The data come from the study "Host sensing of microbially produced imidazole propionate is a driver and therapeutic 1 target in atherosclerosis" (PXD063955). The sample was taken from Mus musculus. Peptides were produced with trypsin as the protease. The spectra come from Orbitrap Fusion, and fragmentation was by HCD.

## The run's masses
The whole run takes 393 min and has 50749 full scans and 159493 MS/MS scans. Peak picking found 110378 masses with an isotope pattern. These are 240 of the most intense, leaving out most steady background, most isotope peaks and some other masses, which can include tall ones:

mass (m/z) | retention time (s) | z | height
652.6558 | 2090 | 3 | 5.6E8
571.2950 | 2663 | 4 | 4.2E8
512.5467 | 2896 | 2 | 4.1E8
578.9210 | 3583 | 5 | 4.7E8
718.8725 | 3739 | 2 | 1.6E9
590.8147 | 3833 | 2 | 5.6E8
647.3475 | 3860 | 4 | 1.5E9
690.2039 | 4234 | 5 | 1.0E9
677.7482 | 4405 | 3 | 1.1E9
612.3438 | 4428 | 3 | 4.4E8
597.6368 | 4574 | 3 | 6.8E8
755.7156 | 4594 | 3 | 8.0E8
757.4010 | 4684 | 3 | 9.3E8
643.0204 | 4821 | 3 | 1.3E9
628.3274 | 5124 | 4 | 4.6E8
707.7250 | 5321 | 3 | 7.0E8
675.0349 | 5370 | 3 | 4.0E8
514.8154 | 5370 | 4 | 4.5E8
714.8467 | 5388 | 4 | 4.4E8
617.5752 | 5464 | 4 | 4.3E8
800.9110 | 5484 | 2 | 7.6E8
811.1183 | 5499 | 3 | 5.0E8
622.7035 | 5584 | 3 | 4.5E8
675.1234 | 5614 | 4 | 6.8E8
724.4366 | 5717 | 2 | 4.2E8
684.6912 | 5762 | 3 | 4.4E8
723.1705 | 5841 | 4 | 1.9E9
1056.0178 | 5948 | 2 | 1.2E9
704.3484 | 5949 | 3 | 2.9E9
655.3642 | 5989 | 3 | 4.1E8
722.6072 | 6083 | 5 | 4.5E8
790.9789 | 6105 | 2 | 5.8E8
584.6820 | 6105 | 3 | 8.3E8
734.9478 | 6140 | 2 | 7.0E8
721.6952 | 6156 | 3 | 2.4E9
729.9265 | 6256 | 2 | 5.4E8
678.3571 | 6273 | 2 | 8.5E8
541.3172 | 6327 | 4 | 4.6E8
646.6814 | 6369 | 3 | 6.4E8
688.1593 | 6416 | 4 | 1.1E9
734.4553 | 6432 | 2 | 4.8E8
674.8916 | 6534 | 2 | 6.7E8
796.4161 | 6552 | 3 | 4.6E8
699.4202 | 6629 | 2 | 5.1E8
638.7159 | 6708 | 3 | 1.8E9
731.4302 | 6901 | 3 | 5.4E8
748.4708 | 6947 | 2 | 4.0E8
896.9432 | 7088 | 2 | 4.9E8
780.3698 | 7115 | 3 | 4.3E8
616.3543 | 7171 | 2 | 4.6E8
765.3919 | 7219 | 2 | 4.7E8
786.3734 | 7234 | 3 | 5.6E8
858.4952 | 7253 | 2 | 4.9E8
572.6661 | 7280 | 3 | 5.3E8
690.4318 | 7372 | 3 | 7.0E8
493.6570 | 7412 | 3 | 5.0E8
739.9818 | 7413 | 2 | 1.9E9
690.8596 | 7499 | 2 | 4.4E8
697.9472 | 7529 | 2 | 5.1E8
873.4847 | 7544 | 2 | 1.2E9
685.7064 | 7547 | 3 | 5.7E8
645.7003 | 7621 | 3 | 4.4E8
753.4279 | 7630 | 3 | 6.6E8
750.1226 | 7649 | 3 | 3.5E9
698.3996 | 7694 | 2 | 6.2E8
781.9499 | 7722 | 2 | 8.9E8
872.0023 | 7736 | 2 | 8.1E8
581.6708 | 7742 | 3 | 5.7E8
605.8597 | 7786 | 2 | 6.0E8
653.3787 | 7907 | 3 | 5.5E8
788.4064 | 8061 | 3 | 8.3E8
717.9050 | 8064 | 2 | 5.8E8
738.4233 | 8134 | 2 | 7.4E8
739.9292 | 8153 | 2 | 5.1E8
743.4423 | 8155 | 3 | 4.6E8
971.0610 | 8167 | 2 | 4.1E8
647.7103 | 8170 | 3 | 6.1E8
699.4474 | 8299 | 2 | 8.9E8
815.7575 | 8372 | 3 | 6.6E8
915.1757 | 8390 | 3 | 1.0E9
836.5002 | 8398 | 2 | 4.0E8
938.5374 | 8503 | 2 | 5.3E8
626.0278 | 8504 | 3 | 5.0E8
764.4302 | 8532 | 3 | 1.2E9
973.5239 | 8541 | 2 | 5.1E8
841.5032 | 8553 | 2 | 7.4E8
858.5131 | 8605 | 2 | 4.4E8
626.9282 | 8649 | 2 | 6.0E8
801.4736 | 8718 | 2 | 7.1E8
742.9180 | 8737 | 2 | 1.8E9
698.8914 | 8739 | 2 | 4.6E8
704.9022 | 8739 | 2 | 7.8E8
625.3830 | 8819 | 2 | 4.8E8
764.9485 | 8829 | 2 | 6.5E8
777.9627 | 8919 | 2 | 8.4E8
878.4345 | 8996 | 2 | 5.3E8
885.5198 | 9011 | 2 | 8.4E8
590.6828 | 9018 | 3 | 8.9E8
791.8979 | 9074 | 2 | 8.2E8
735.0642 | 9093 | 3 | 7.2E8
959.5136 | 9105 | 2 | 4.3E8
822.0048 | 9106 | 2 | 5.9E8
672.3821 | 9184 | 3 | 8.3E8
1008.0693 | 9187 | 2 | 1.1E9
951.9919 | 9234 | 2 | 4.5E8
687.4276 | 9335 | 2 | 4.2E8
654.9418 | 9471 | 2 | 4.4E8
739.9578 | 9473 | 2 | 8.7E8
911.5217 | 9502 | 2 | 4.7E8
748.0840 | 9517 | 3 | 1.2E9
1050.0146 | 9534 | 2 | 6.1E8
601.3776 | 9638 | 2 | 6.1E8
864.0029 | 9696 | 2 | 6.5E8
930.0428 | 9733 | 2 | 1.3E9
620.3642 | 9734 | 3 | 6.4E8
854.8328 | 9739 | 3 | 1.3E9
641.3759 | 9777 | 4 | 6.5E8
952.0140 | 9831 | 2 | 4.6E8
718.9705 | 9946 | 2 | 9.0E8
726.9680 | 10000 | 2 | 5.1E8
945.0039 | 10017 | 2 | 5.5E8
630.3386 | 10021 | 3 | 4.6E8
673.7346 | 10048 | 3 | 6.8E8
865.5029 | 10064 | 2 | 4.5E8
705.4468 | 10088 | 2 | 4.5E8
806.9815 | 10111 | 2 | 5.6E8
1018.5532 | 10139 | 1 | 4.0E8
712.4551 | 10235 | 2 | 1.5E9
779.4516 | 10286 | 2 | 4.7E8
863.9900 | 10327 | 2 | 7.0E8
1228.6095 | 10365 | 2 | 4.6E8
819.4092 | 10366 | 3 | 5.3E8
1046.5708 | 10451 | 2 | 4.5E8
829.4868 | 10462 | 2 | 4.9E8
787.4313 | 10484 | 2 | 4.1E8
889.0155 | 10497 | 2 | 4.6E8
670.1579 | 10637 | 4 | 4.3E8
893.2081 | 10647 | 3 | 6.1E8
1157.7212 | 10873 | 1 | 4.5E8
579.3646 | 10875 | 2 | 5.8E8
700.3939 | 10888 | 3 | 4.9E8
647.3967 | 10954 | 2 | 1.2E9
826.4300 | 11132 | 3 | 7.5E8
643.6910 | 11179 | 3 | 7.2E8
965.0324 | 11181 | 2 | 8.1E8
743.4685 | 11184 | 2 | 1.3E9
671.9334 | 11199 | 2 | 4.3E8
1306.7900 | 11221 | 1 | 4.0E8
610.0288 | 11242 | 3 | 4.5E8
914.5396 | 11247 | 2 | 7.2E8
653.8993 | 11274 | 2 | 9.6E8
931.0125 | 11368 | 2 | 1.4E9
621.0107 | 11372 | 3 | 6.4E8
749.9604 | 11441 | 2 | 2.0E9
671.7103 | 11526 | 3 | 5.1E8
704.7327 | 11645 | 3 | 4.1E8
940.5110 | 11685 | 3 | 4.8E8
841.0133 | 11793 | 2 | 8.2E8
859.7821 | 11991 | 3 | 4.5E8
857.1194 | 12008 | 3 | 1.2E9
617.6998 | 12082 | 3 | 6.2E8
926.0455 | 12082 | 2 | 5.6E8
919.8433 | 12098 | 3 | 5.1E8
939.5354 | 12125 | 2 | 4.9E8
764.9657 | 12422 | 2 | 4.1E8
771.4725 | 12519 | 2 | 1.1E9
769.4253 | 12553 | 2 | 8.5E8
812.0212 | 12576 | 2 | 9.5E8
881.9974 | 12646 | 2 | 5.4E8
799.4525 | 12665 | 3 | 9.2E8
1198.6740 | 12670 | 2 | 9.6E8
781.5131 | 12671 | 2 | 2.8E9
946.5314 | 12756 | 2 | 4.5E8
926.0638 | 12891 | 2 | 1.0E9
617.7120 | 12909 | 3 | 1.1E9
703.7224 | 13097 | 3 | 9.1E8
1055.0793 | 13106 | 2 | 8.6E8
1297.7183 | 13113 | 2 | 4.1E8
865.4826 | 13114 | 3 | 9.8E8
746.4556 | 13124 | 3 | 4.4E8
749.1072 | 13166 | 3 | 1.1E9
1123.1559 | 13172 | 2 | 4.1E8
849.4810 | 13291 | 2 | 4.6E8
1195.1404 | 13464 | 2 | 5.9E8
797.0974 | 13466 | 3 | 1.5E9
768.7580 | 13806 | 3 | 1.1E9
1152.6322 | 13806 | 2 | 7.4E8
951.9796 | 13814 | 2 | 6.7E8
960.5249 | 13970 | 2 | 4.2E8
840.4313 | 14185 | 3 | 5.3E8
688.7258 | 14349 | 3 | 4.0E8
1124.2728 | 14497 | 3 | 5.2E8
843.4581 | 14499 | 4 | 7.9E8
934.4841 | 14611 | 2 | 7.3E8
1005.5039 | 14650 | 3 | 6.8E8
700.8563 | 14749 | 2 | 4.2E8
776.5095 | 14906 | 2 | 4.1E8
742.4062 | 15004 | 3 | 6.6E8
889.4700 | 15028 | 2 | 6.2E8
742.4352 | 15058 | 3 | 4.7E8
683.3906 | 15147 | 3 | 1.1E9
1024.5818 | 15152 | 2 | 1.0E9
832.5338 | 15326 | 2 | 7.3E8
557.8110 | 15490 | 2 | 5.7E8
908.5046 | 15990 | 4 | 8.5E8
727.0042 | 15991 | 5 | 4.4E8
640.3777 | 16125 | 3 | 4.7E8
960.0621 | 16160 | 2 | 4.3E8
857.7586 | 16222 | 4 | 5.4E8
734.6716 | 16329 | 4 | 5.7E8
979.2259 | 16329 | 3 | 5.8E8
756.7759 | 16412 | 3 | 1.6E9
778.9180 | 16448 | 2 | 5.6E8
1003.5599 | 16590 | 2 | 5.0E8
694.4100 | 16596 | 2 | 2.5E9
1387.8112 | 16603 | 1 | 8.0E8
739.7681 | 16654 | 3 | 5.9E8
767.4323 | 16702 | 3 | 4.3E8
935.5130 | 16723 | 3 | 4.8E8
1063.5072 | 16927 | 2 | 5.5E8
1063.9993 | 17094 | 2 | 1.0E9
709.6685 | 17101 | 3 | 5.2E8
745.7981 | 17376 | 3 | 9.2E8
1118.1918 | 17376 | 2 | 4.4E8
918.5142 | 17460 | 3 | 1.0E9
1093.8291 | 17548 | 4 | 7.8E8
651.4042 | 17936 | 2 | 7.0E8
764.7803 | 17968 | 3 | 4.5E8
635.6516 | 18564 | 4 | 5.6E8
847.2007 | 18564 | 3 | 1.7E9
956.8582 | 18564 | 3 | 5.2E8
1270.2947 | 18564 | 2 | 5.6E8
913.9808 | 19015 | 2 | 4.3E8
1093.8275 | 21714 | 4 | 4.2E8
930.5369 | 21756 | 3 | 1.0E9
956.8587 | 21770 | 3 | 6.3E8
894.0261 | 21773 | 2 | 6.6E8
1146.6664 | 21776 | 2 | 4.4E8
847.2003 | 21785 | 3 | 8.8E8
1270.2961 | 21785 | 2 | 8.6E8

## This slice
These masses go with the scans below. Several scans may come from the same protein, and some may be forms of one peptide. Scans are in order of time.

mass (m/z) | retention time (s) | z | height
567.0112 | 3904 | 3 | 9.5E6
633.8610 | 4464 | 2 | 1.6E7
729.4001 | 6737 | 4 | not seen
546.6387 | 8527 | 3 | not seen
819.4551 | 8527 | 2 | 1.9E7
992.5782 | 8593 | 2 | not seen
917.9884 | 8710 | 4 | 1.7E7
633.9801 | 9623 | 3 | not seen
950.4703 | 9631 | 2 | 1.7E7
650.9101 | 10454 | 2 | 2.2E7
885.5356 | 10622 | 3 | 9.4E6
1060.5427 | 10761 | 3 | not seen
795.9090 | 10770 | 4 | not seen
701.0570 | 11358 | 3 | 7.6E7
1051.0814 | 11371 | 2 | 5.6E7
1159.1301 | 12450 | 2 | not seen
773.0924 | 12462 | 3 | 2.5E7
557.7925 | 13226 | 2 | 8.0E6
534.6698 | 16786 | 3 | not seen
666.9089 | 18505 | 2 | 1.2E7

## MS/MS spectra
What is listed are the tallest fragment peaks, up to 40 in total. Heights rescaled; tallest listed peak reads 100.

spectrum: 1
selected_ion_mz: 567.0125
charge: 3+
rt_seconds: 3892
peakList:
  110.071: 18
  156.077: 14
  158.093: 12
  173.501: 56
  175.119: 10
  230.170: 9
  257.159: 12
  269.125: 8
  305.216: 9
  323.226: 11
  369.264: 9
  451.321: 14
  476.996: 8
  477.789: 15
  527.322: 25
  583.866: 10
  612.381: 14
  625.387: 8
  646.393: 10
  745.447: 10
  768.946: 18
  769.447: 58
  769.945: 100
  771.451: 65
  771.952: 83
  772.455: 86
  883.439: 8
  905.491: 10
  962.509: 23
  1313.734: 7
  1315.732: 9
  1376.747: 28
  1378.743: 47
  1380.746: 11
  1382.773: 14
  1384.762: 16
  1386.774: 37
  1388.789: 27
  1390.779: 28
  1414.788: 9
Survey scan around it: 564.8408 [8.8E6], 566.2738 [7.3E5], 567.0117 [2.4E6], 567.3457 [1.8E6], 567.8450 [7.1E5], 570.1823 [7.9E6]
Peak assignments: 175.119 [y_1]; 646.393 [y_6]; 905.491 [y_8]; 962.509 [y_9]; 369.264 [b_1^2]; 477.789 [b_3^2]; 527.322 [b_4^2]; 583.866 [b_5^2]; 158.093 [y_1-17]; 625.387 [b_6-18^2]; 305.216 [tag ion]
Likeliest peptide: (tmtpro)-K(tmtpro)GC(cam)VITISGR [0.90]

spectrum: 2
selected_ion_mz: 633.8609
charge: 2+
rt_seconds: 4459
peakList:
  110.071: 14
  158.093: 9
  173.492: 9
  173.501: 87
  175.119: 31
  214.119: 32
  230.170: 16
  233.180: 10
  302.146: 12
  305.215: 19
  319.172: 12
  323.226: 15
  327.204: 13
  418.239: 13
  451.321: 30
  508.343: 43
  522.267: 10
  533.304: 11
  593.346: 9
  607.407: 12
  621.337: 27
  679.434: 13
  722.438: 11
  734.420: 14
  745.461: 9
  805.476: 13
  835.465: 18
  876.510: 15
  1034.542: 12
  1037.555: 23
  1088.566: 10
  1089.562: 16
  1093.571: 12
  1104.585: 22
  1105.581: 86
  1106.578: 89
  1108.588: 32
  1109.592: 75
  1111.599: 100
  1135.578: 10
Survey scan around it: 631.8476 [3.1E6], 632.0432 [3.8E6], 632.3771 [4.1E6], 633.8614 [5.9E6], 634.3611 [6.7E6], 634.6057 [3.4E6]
Peak assignments: 175.119 [y_1]; 319.172 [y_3]; 533.304 [y_5]; 745.461 [y_7]; 522.267 [b_2]; 621.337 [b_3]; 734.420 [b_4]; 835.465 [b_5]; 158.093 [y_1-17]; 302.146 [y_3-17]; 593.346 [a_3]; 305.215 [tag ion]
Likeliest peptide: (tmtpro)-GC(cam)VITISGR [0.99]

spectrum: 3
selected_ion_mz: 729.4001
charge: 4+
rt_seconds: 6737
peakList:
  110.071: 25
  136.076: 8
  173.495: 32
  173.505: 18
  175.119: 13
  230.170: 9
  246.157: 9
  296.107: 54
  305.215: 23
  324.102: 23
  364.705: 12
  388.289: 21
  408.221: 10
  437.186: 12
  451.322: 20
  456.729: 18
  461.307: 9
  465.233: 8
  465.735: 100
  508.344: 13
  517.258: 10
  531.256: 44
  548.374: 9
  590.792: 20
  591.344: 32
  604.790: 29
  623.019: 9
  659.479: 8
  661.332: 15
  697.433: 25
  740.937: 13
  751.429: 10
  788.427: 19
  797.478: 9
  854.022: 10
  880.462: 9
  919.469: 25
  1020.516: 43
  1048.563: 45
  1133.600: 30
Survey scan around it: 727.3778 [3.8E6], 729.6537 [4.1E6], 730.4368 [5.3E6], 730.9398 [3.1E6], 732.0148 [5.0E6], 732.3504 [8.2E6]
Peak assignments: 451.322 [y_1]; 508.344 [y_2]; 751.429 [y_5]; 1048.563 [y_8]; 740.937 [y_9^2]; 797.478 [y_10^2]; 854.022 [y_11^2]; 591.344 [b_3]; 364.705 [b_4^2]; 408.221 [b_5^2]; 465.735 [b_6^2]; 531.256 [b_7^2]; 604.790 [b_8^2]; 661.332 [b_9^2]; 623.019 [b_11^3]; 456.729 [b_6-18^2]; 659.479 [internal LLK(tmtpro)]; 110.071 [imm H]; 305.215 [tag ion]
Likeliest peptide: (tmtpro)-GTQHSDMFLLK(tmtpro)PAEGGEGK(tmtpro) [0.99]

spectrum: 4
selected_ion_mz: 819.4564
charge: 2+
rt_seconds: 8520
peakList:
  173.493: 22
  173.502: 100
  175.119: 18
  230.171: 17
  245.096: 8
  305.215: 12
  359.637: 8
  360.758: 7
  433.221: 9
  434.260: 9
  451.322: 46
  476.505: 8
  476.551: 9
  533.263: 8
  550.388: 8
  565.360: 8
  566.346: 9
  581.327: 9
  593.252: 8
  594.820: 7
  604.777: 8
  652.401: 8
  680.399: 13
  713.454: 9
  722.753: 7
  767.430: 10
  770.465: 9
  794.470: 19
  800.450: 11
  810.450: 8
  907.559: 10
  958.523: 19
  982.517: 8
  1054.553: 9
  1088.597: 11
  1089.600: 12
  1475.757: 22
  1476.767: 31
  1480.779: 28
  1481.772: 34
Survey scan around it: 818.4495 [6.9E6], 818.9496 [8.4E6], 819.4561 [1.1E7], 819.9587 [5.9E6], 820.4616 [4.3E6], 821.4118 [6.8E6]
Peak assignments: 451.322 [y_1]; 566.346 [y_2]; 800.450 [y_4]; 958.523 [y_6]; 434.260 [b_1]; 581.327 [b_2]; 680.399 [b_3]; 767.430 [b_4]; 1054.553 [b_7-18]; 652.401 [a_3]; 810.450 [precursor-18^2]; 305.215 [tag ion]
Likeliest peptide: (tmtpro)-EFVSASFDK(tmtpro) [0.99]

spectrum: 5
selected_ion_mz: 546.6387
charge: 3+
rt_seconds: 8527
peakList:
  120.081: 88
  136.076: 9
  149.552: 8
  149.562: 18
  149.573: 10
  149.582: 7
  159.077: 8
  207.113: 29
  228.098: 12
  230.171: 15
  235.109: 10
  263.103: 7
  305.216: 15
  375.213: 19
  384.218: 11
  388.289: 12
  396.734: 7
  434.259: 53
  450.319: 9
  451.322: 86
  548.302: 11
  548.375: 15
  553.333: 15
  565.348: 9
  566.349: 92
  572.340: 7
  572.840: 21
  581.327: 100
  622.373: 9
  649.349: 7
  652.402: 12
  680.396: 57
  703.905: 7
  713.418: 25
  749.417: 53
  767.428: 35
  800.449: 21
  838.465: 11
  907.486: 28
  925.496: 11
The same neutral mass as scan 4, in a different charge state and at about the same time. The peaks in common include scan 4's b_1, b_2, b_3, b_4, y_1, y_2 and y_4.
Peak assignments: 451.322 [y_1]; 566.349 [y_2]; 713.418 [y_3]; 800.449 [y_4]; 434.259 [b_1]; 581.327 [b_2]; 680.396 [b_3]; 767.428 [b_4]; 838.465 [b_5]; 925.496 [b_6]; 749.417 [b_4-18]; 907.486 [b_6-18]; 553.333 [a_2]; 652.402 [a_3]; 159.077 [internal SA]; 207.113 [internal SF-28]; 235.109 [internal SF]; 263.103 [internal FD]; 120.081 [imm F]; 305.216 [tag ion]
Likeliest peptide: (tmtpro)-EFVSASFDK(tmtpro) [0.99]

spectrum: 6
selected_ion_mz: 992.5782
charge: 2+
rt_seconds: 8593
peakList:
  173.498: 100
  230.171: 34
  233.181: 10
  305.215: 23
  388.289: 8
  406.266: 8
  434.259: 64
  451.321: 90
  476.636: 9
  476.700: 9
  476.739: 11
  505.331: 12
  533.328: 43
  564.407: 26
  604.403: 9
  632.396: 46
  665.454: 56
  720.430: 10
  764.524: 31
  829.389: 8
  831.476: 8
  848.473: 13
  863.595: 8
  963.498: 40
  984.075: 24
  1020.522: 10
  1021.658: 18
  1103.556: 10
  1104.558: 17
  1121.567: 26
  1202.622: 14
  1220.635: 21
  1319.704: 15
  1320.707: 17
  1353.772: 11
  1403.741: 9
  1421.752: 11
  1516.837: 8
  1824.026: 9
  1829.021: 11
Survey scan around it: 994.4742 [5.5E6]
Peak assignments: 451.321 [y_1]; 564.407 [y_2]; 665.454 [y_3]; 764.524 [y_4]; 863.595 [y_5]; 1021.658 [y_7]; 434.259 [b_1]; 533.328 [b_2]; 632.396 [b_3]; 848.473 [b_5]; 963.498 [b_6]; 1020.522 [b_7]; 1121.567 [b_8]; 1220.635 [b_9]; 1319.704 [b_10]; 1103.556 [b_8-18]; 1202.622 [b_9-18]; 406.266 [a_1]; 505.331 [a_2]; 604.403 [a_3]; 984.075 [precursor-17^2]; 305.215 [tag ion]; 1320.707 [b_10 13C]
Likeliest peptide: (tmtpro)-EVVSEDGTVVTIK(tmtpro) [0.99]

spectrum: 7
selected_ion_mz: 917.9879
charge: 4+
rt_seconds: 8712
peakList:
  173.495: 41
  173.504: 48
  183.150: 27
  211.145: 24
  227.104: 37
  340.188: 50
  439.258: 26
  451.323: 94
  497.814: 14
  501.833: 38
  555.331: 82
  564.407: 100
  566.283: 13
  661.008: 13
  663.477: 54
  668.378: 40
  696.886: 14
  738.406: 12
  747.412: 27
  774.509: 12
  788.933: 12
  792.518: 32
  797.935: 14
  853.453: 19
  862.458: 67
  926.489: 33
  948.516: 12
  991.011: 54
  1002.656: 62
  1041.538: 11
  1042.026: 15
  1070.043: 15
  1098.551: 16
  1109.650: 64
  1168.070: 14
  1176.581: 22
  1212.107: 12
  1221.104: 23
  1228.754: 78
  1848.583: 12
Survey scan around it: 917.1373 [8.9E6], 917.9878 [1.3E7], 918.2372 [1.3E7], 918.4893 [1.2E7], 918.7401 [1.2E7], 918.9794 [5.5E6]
Peak assignments: 451.323 [y_1]; 564.407 [y_2]; 663.477 [y_3]; 792.518 [y_4]; 1002.656 [y_6]; 501.833 [y_6^2]; 1228.754 [y_8]; 497.814 [b_4^2]; 1109.650 [b_5]; 555.331 [b_5^2]; 668.378 [b_7^2]; 696.886 [b_8^2]; 747.412 [b_9^2]; 797.935 [b_10^2]; 862.458 [b_11^2]; 926.489 [b_12^2]; 991.011 [b_13^2]; 1041.538 [b_14^2]; 1070.043 [b_15^2]; 1098.551 [b_16^2]; 1221.104 [b_19^2]; 774.509 [y_4-18]; 738.406 [b_9-18^2]; 788.933 [b_10-18^2]; 853.453 [b_11-18^2]; 1176.581 [b_18-18^2]; 1212.107 [b_19-18^2]; 183.150 [internal PL-28]; 211.145 [internal PL]; 227.104 [internal PE]; 340.188 [internal EPL]; 439.258 [internal PLEV]; 566.283 [internal PEPLE]
Likeliest peptide: (tmtpro)-GK(tmtpro)AEDPEGTTEQETGGSSAPEPLEVIK(tmtpro) [0.99]

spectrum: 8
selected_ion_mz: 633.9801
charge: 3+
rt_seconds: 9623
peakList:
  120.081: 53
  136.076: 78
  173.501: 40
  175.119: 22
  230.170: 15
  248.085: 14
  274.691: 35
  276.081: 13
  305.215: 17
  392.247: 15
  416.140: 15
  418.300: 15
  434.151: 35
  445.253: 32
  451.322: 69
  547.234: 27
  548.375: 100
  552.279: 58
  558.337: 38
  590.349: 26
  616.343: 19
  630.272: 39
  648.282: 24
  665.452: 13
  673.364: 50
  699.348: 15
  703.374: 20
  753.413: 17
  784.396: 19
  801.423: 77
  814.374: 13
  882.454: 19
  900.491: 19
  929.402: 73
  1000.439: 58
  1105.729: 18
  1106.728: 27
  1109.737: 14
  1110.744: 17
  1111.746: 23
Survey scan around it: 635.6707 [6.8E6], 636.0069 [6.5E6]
Peak assignments: 175.119 [y_1]; 445.253 [y_4]; 558.337 [y_5]; 673.364 [y_6]; 801.423 [y_7]; 900.491 [y_8]; 392.247 [b_1]; 552.279 [b_2]; 699.348 [b_3]; 814.374 [b_4]; 929.402 [b_5]; 1000.439 [b_6]; 784.396 [y_7-17]; 120.081 [imm F]; 305.215 [tag ion]
Likeliest peptide: (tmtpro)-SC(cam)FDDAVQDIAQAR [0.99]

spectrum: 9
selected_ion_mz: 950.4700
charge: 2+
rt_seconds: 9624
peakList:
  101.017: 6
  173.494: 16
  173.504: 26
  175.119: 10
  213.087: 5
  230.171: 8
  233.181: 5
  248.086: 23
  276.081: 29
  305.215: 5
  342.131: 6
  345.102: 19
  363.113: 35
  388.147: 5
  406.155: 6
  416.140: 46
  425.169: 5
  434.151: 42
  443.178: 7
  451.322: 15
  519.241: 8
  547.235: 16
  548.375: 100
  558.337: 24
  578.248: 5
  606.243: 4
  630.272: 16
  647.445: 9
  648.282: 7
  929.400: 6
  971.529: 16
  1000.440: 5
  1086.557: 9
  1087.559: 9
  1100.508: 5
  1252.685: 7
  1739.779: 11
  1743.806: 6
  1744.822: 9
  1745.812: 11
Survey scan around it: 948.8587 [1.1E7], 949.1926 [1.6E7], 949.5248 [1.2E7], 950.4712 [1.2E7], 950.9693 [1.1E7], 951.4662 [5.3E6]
The same neutral mass as scan 8, at another charge and at about the same time. Shared peaks include that scan's b_5, b_6, y_1 and y_5.
Peak assignments: 175.119 [y_1]; 558.337 [y_5]; 971.529 [y_9]; 1086.557 [y_10]; 929.400 [b_5]; 1000.440 [b_6]; 305.215 [tag ion]; 1087.559 [y_10 13C]
Likeliest peptide: (tmtpro)-SC(cam)FDDAVQDIAQAR [0.90]

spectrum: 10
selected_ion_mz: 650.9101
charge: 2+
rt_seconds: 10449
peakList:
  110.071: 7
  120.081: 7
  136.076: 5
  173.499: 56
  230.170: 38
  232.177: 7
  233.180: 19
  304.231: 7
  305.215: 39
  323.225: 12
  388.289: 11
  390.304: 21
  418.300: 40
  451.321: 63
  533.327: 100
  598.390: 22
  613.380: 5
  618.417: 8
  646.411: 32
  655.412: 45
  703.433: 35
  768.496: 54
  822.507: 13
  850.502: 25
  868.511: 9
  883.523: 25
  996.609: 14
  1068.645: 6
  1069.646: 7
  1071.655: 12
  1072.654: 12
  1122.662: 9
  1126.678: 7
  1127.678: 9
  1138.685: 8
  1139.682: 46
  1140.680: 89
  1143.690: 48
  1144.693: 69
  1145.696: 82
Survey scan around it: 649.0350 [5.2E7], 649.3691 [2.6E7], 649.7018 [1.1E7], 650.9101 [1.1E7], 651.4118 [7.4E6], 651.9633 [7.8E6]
Peak assignments: no ion series assigned
Likeliest peptide: no peptide assigned

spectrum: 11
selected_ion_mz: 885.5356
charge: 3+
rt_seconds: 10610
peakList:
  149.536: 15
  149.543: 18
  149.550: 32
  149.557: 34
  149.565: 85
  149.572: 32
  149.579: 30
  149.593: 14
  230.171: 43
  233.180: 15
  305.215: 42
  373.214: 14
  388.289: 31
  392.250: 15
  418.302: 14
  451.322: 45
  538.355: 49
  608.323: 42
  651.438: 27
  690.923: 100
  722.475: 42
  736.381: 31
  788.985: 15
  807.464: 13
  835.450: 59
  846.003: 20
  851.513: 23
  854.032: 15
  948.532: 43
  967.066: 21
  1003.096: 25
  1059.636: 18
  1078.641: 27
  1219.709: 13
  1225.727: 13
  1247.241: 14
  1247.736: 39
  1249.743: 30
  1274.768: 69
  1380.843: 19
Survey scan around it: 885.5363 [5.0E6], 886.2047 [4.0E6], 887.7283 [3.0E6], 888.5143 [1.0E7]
Peak assignments: 451.322 [y_1]; 538.355 [y_2]; 651.438 [y_3]; 722.475 [y_4]; 851.513 [y_5]; 1078.641 [y_7]; 1274.768 [y_9]; 854.032 [y_10^2]; 392.250 [b_1]; 608.323 [b_3]; 736.381 [b_4]; 835.450 [b_5]; 948.532 [b_6]; 1380.843 [b_7]; 690.923 [b_7^2]; 788.985 [b_9^2]; 846.003 [b_10^2]; 967.066 [b_12^2]; 305.215 [tag ion]
Likeliest peptide: (tmtpro)-STDQVIK(tmtpro)PVNLEALSK(tmtpro) [0.99]

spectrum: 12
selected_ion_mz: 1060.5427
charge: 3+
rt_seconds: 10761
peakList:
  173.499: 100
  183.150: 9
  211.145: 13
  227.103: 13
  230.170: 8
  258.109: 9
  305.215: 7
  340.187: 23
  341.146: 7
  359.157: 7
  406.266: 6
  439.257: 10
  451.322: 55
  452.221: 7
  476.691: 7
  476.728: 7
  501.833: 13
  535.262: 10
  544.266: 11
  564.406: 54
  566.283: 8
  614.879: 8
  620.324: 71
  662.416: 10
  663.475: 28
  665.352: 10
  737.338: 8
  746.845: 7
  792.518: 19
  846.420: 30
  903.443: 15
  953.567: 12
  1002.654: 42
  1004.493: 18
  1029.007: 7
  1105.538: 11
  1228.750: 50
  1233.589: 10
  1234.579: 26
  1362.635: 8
Compared with scan 7, the neutral mass is about 489.32 Da lighter. The peaks in common include that scan's y_1, y_2, y_3, y_4, y_6, y_6^2 and y_8. Moved by the same mass: that scan's b_5 to 620.324 (b_3 here).
Peak assignments: 451.322 [y_1]; 564.406 [y_2]; 663.475 [y_3]; 792.518 [y_4]; 1002.654 [y_6]; 501.833 [y_6^2]; 1228.750 [y_8]; 614.879 [y_8^2]; 620.324 [b_3]; 846.420 [b_5]; 903.443 [b_6]; 1004.493 [b_7]; 1105.538 [b_8]; 1234.579 [b_9]; 1362.635 [b_10]; 183.150 [internal PL-28]; 211.145 [internal PL]; 227.103 [internal PE]; 258.109 [internal EQ]; 340.187 [internal EPL]; 341.146 [internal TEQ-18]; 359.157 [internal TEQ]; 439.257 [internal PLEV]; 566.283 [internal PEPLE]; 665.352 [internal PEPLEV]; 305.215 [tag ion]
Likeliest peptide: (tmtpro)-AEDPEGTTEQETGGSSAPEPLEVIK(tmtpro) [0.99]

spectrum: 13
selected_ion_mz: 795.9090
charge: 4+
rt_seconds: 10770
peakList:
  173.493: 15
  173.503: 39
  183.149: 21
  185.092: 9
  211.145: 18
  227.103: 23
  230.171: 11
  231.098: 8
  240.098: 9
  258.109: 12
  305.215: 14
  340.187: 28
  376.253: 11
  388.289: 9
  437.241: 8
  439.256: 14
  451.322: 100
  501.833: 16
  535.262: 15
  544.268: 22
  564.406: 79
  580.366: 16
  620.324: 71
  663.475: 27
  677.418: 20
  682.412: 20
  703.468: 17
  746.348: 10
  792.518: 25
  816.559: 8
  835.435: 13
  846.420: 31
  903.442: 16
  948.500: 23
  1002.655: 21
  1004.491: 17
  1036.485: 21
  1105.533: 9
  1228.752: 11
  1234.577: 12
Peak assignments: 451.322 [y_1]; 564.406 [y_2]; 663.475 [y_3]; 792.518 [y_4]; 1002.655 [y_6]; 501.833 [y_6^2]; 1228.752 [y_8]; 376.253 [b_1]; 620.324 [b_3]; 846.420 [b_5]; 903.442 [b_6]; 1004.491 [b_7]; 1105.533 [b_8]; 1234.577 [b_9]; 183.149 [internal PL-28]; 211.145 [internal PL]; 227.103 [internal PE]; 231.098 [internal TE]; 240.098 [internal EQ-18]; 258.109 [internal EQ]; 340.187 [internal EPL]; 437.241 [internal PEPL]; 439.256 [internal PLEV]; 305.215 [tag ion]
Likeliest peptide: (tmtpro)-AEDPEGTTEQETGGSSAPEPLEVIK(tmtpro) picked at isotope +1 [0.99]

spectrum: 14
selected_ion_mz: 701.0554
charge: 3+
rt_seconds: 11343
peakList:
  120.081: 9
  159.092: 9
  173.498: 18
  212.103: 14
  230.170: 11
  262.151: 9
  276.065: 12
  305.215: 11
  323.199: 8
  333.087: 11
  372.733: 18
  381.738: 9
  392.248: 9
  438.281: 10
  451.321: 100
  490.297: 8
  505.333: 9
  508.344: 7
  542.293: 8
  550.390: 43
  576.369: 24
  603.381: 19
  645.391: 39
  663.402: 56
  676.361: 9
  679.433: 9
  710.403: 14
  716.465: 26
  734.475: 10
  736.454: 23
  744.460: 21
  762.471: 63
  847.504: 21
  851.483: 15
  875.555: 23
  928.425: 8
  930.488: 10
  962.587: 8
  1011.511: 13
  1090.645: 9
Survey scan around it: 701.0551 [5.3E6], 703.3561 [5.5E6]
Peak assignments: 451.321 [y_1]; 550.390 [y_2]; 679.433 [y_3]; 736.454 [y_4]; 851.483 [y_5]; 1011.511 [y_6]; 392.248 [b_1]; 505.333 [b_2]; 576.369 [b_3]; 663.402 [b_4]; 762.471 [b_5]; 875.555 [b_6]; 962.587 [b_7]; 1090.645 [b_9]; 645.391 [b_4-18]; 744.460 [b_5-18]; 734.475 [a_5]; 276.065 [internal C(cam)D]; 333.087 [internal C(cam)DG]; 305.215 [tag ion]
Likeliest peptide: (tmtpro)-SLASVLSGAC(cam)DGEVK(tmtpro) [0.99]

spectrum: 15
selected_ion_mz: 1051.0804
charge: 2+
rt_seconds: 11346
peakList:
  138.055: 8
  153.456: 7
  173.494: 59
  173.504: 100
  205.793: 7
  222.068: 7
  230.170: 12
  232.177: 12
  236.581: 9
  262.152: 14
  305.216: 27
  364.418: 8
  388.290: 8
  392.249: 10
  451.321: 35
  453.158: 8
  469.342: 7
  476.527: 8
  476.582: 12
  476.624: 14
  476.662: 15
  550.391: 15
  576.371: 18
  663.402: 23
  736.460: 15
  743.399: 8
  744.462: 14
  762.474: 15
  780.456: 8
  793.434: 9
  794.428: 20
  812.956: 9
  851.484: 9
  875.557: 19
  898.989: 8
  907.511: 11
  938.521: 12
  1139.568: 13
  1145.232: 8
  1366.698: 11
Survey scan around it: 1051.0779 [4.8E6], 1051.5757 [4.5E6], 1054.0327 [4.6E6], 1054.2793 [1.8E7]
The same neutral mass as scan 14, at another charge and at about the same time. The peaks in common include that scan's b_3, b_4, b_5, b_6, y_1, y_2, y_4 and y_5.
Peak assignments: 451.321 [y_1]; 550.391 [y_2]; 736.460 [y_4]; 851.484 [y_5]; 1139.568 [y_8]; 392.249 [b_1]; 576.371 [b_3]; 663.402 [b_4]; 762.474 [b_5]; 875.557 [b_6]; 744.462 [b_5-18]; 305.216 [tag ion]
Likeliest peptide: (tmtpro)-SLASVLSGAC(cam)DGEVK(tmtpro) [0.99]

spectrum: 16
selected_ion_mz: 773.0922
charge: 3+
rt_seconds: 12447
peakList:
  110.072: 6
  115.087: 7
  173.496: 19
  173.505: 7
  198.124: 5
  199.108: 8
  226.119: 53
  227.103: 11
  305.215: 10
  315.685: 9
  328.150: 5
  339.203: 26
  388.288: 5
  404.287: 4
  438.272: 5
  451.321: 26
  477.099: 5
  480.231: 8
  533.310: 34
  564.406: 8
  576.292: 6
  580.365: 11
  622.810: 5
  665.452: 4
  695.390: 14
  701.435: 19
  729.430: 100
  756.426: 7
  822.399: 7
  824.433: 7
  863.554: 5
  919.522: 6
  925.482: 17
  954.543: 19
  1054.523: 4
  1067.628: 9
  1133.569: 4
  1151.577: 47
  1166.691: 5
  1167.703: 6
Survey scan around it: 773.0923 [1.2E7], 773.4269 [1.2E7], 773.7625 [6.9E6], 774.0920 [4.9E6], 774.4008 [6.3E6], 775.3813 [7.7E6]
Peak assignments: 451.321 [y_1]; 580.365 [y_2]; 695.390 [y_3]; 824.433 [y_4]; 925.482 [y_5]; 1054.523 [y_6]; 1151.577 [y_7]; 576.292 [y_7^2]; 533.310 [b_2]; 729.430 [b_4]; 954.543 [b_6]; 1067.628 [b_7]; 1166.691 [b_8]; 1133.569 [y_7-18]; 701.435 [a_4]; 198.124 [internal PQ-28]; 199.108 [internal PE-28]; 226.119 [internal PQ]; 227.103 [internal PE]; 328.150 [internal PET]; 339.203 [internal PQL]; 438.272 [internal VPQL]; 305.215 [tag ion]; 1167.703 [b_8 13C]
Likeliest peptide: (tmtpro)-PMPVPQLVPETEDEK(tmtpro) [0.99]

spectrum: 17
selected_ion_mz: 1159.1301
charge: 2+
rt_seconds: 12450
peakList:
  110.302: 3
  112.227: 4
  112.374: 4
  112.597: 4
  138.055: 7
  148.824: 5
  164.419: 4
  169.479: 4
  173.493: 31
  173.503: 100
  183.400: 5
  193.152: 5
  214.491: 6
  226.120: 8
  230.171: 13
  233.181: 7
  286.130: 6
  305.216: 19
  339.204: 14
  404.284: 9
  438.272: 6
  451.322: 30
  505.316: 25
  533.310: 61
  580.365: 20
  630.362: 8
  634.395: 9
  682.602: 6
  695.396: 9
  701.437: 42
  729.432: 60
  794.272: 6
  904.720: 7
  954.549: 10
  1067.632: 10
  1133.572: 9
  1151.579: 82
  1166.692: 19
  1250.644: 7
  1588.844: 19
Same neutral mass as scan 16, in a different charge state and at about the same time. The peaks in common include that scan's b_4, b_6, b_7, b_8, y_1, y_2, y_3 and y_7.
Peak assignments: 451.322 [y_1]; 580.365 [y_2]; 695.396 [y_3]; 1151.579 [y_7]; 1250.644 [y_8]; 1588.844 [y_11]; 533.310 [b_2]; 630.362 [b_3]; 729.432 [b_4]; 954.549 [b_6]; 1067.632 [b_7]; 1166.692 [b_8]; 1133.572 [y_7-18]; 505.316 [a_2]; 701.437 [a_4]; 226.120 [internal PQ]; 339.204 [internal PQL]; 438.272 [internal VPQL]; 634.395 [internal PVPQLV]; 305.216 [tag ion]
Likeliest peptide: (tmtpro)-PMPVPQLVPETEDEK(tmtpro) [0.99]

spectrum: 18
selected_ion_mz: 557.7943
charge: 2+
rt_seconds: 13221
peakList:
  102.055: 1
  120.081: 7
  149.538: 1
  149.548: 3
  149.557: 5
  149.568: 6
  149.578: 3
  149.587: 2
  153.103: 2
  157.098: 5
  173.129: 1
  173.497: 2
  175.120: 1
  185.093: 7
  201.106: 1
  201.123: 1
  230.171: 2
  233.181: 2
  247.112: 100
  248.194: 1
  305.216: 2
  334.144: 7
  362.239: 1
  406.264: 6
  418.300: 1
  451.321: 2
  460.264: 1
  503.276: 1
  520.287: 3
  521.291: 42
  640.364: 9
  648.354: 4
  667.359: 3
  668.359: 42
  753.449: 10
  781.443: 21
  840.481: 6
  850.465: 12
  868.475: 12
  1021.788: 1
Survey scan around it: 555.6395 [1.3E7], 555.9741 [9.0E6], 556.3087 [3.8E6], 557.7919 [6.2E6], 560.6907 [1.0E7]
Peak assignments: 247.112 [y_2]; 334.144 [y_3]; 406.264 [b_1]; 521.291 [b_2]; 668.359 [b_3]; 781.443 [b_4]; 868.475 [b_5]; 503.276 [b_2-18]; 850.465 [b_5-18]; 640.364 [a_3]; 753.449 [a_4]; 840.481 [a_5]; 157.098 [internal SP-28]; 173.129 [internal LS-28]; 185.093 [internal SP]; 201.123 [internal LS]; 120.081 [imm F]; 305.216 [tag ion]
Likeliest peptide: (tmtpro)-TDFLSPM [0.95]

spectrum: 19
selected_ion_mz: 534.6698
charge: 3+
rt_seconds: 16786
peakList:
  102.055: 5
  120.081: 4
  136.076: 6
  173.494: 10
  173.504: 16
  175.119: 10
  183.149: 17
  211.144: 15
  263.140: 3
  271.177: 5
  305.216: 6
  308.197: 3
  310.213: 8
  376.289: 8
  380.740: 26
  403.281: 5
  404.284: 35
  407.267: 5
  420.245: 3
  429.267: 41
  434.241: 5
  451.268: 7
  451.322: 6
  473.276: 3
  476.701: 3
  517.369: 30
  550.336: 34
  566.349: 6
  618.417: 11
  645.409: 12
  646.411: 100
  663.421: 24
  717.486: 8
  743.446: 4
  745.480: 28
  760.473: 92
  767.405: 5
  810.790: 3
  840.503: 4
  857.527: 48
Peak assignments: 175.119 [y_1]; 451.268 [y_3]; 550.336 [y_4]; 663.421 [y_5]; 760.473 [y_6]; 380.740 [y_6^2]; 857.527 [y_7]; 429.267 [y_7^2]; 404.284 [b_1]; 517.369 [b_2]; 646.411 [b_3]; 745.480 [b_4]; 271.177 [y_2-17]; 434.241 [y_3-17]; 743.446 [y_6-17]; 840.503 [y_7-17]; 376.289 [a_1]; 618.417 [a_3]; 717.486 [a_4]; 183.149 [internal PI-28]; 211.144 [internal PI]; 263.140 [internal VY]; 308.197 [internal PPI]; 310.213 [internal PIV]; 407.267 [internal VPPI]; 473.276 [internal PIVY]; 102.055 [imm E]; 136.076 [imm Y]; 305.216 [tag ion]
Likeliest peptide: (tmtpro)-VLEVPPIVYLR [0.99]

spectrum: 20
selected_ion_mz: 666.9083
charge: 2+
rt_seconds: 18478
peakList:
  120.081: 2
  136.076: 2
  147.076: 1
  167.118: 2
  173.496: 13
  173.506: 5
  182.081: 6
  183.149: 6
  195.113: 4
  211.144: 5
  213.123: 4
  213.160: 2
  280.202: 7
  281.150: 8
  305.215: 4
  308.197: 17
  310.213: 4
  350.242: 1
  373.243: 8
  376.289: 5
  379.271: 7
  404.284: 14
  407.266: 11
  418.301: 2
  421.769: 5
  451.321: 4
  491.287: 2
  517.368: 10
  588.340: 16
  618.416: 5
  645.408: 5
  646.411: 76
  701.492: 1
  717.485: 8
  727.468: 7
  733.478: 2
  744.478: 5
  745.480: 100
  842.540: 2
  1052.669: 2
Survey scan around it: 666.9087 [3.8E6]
Compared with scan 19, this peptide measures about 269.19 Da lighter. Recurring here: scan 19's b_1, b_2, b_3 and b_4. Shifted by that mass: that scan's y_3 to 182.081 (y_1 here), y_4 to 281.150 (y_2 here), y_6 to 491.287 (y_4 here), y_7 to 588.340 (y_5 here).
Peak assignments: 182.081 [y_1]; 281.150 [y_2]; 491.287 [y_4]; 588.340 [y_5]; 404.284 [b_1]; 517.368 [b_2]; 646.411 [b_3]; 745.480 [b_4]; 842.540 [b_5]; 1052.669 [b_7]; 727.468 [b_4-18]; 376.289 [a_1]; 618.416 [a_3]; 717.485 [a_4]; 167.118 [internal PP-28]; 183.149 [internal PI-28]; 195.113 [internal PP]; 211.144 [internal PI]; 213.160 [internal IV]; 308.197 [internal PPI]; 310.213 [internal PIV]; 407.266 [internal VPPI]; 136.076 [imm Y]; 305.215 [tag ion]
Likeliest peptide: (tmtpro)-VLEVPPIVY [0.99]

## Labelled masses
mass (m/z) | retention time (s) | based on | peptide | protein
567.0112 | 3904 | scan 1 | (tmtpro)-K(tmtpro)GC(cam)VITISGR | Acot7
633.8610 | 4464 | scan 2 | (tmtpro)-GC(cam)VITISGR | Acot7
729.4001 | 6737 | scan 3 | (tmtpro)-GTQHSDMFLLK(tmtpro)PAEGGEGK(tmtpro) | Klhdc4
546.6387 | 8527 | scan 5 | (tmtpro)-EFVSASFDK(tmtpro) | Dcaf13
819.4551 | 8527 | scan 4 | (tmtpro)-EFVSASFDK(tmtpro) | Dcaf13
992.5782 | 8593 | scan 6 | (tmtpro)-EVVSEDGTVVTIK(tmtpro) | Klhdc4
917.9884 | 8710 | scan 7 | (tmtpro)-GK(tmtpro)AEDPEGTTEQETGGSSAPEPLEVIK(tmtpro) | Klhdc4
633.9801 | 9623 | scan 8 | (tmtpro)-SC(cam)FDDAVQDIAQAR | Klhdc4
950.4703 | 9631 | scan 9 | (tmtpro)-SC(cam)FDDAVQDIAQAR | Klhdc4
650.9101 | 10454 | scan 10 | not assigned | -
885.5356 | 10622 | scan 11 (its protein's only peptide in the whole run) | (tmtpro)-STDQVIK(tmtpro)PVNLEALSK(tmtpro) | Tpst2 (rests on one peptide)
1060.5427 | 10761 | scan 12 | (tmtpro)-AEDPEGTTEQETGGSSAPEPLEVIK(tmtpro) | Klhdc4
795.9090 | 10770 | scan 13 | (tmtpro)-AEDPEGTTEQETGGSSAPEPLEVIK(tmtpro) picked at isotope +1 | Klhdc4
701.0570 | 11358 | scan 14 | (tmtpro)-SLASVLSGAC(cam)DGEVK(tmtpro) | Dcaf13
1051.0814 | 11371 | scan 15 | (tmtpro)-SLASVLSGAC(cam)DGEVK(tmtpro) | Dcaf13
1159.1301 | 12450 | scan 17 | (tmtpro)-PMPVPQLVPETEDEK(tmtpro) | Acot7
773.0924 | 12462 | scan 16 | (tmtpro)-PMPVPQLVPETEDEK(tmtpro) | Acot7
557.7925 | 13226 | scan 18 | (tmtpro)-TDFLSPM | Acot7
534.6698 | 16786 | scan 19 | (tmtpro)-VLEVPPIVYLR | Acot7
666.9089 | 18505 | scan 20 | (tmtpro)-VLEVPPIVY | Acot7

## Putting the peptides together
- Scans 1, 2, 16, 17, 18, 19 and 20: 6 peptides of Cytosolic acyl coenzyme A thioester hydrolase (Acot7, Q91V12). These scans cover residues 111-117, 174-184, 287-296 and 342-356 of its 381 residues.
- Scans 3, 6, 7, 8, 9, 12 and 13: 5 peptides of Kelch domain-containing protein 4 (Klhdc4, Q921I2). These scans cover residues 262-280, 360-399 and 570-583 of its 584 residues.
- Scans 4, 5, 14 and 15: 2 peptides of DDB1- and CUL4-associated factor 13 (Dcaf13, Q6PAC3). These scans cover residues 78-92 and 296-304 of its 445 residues.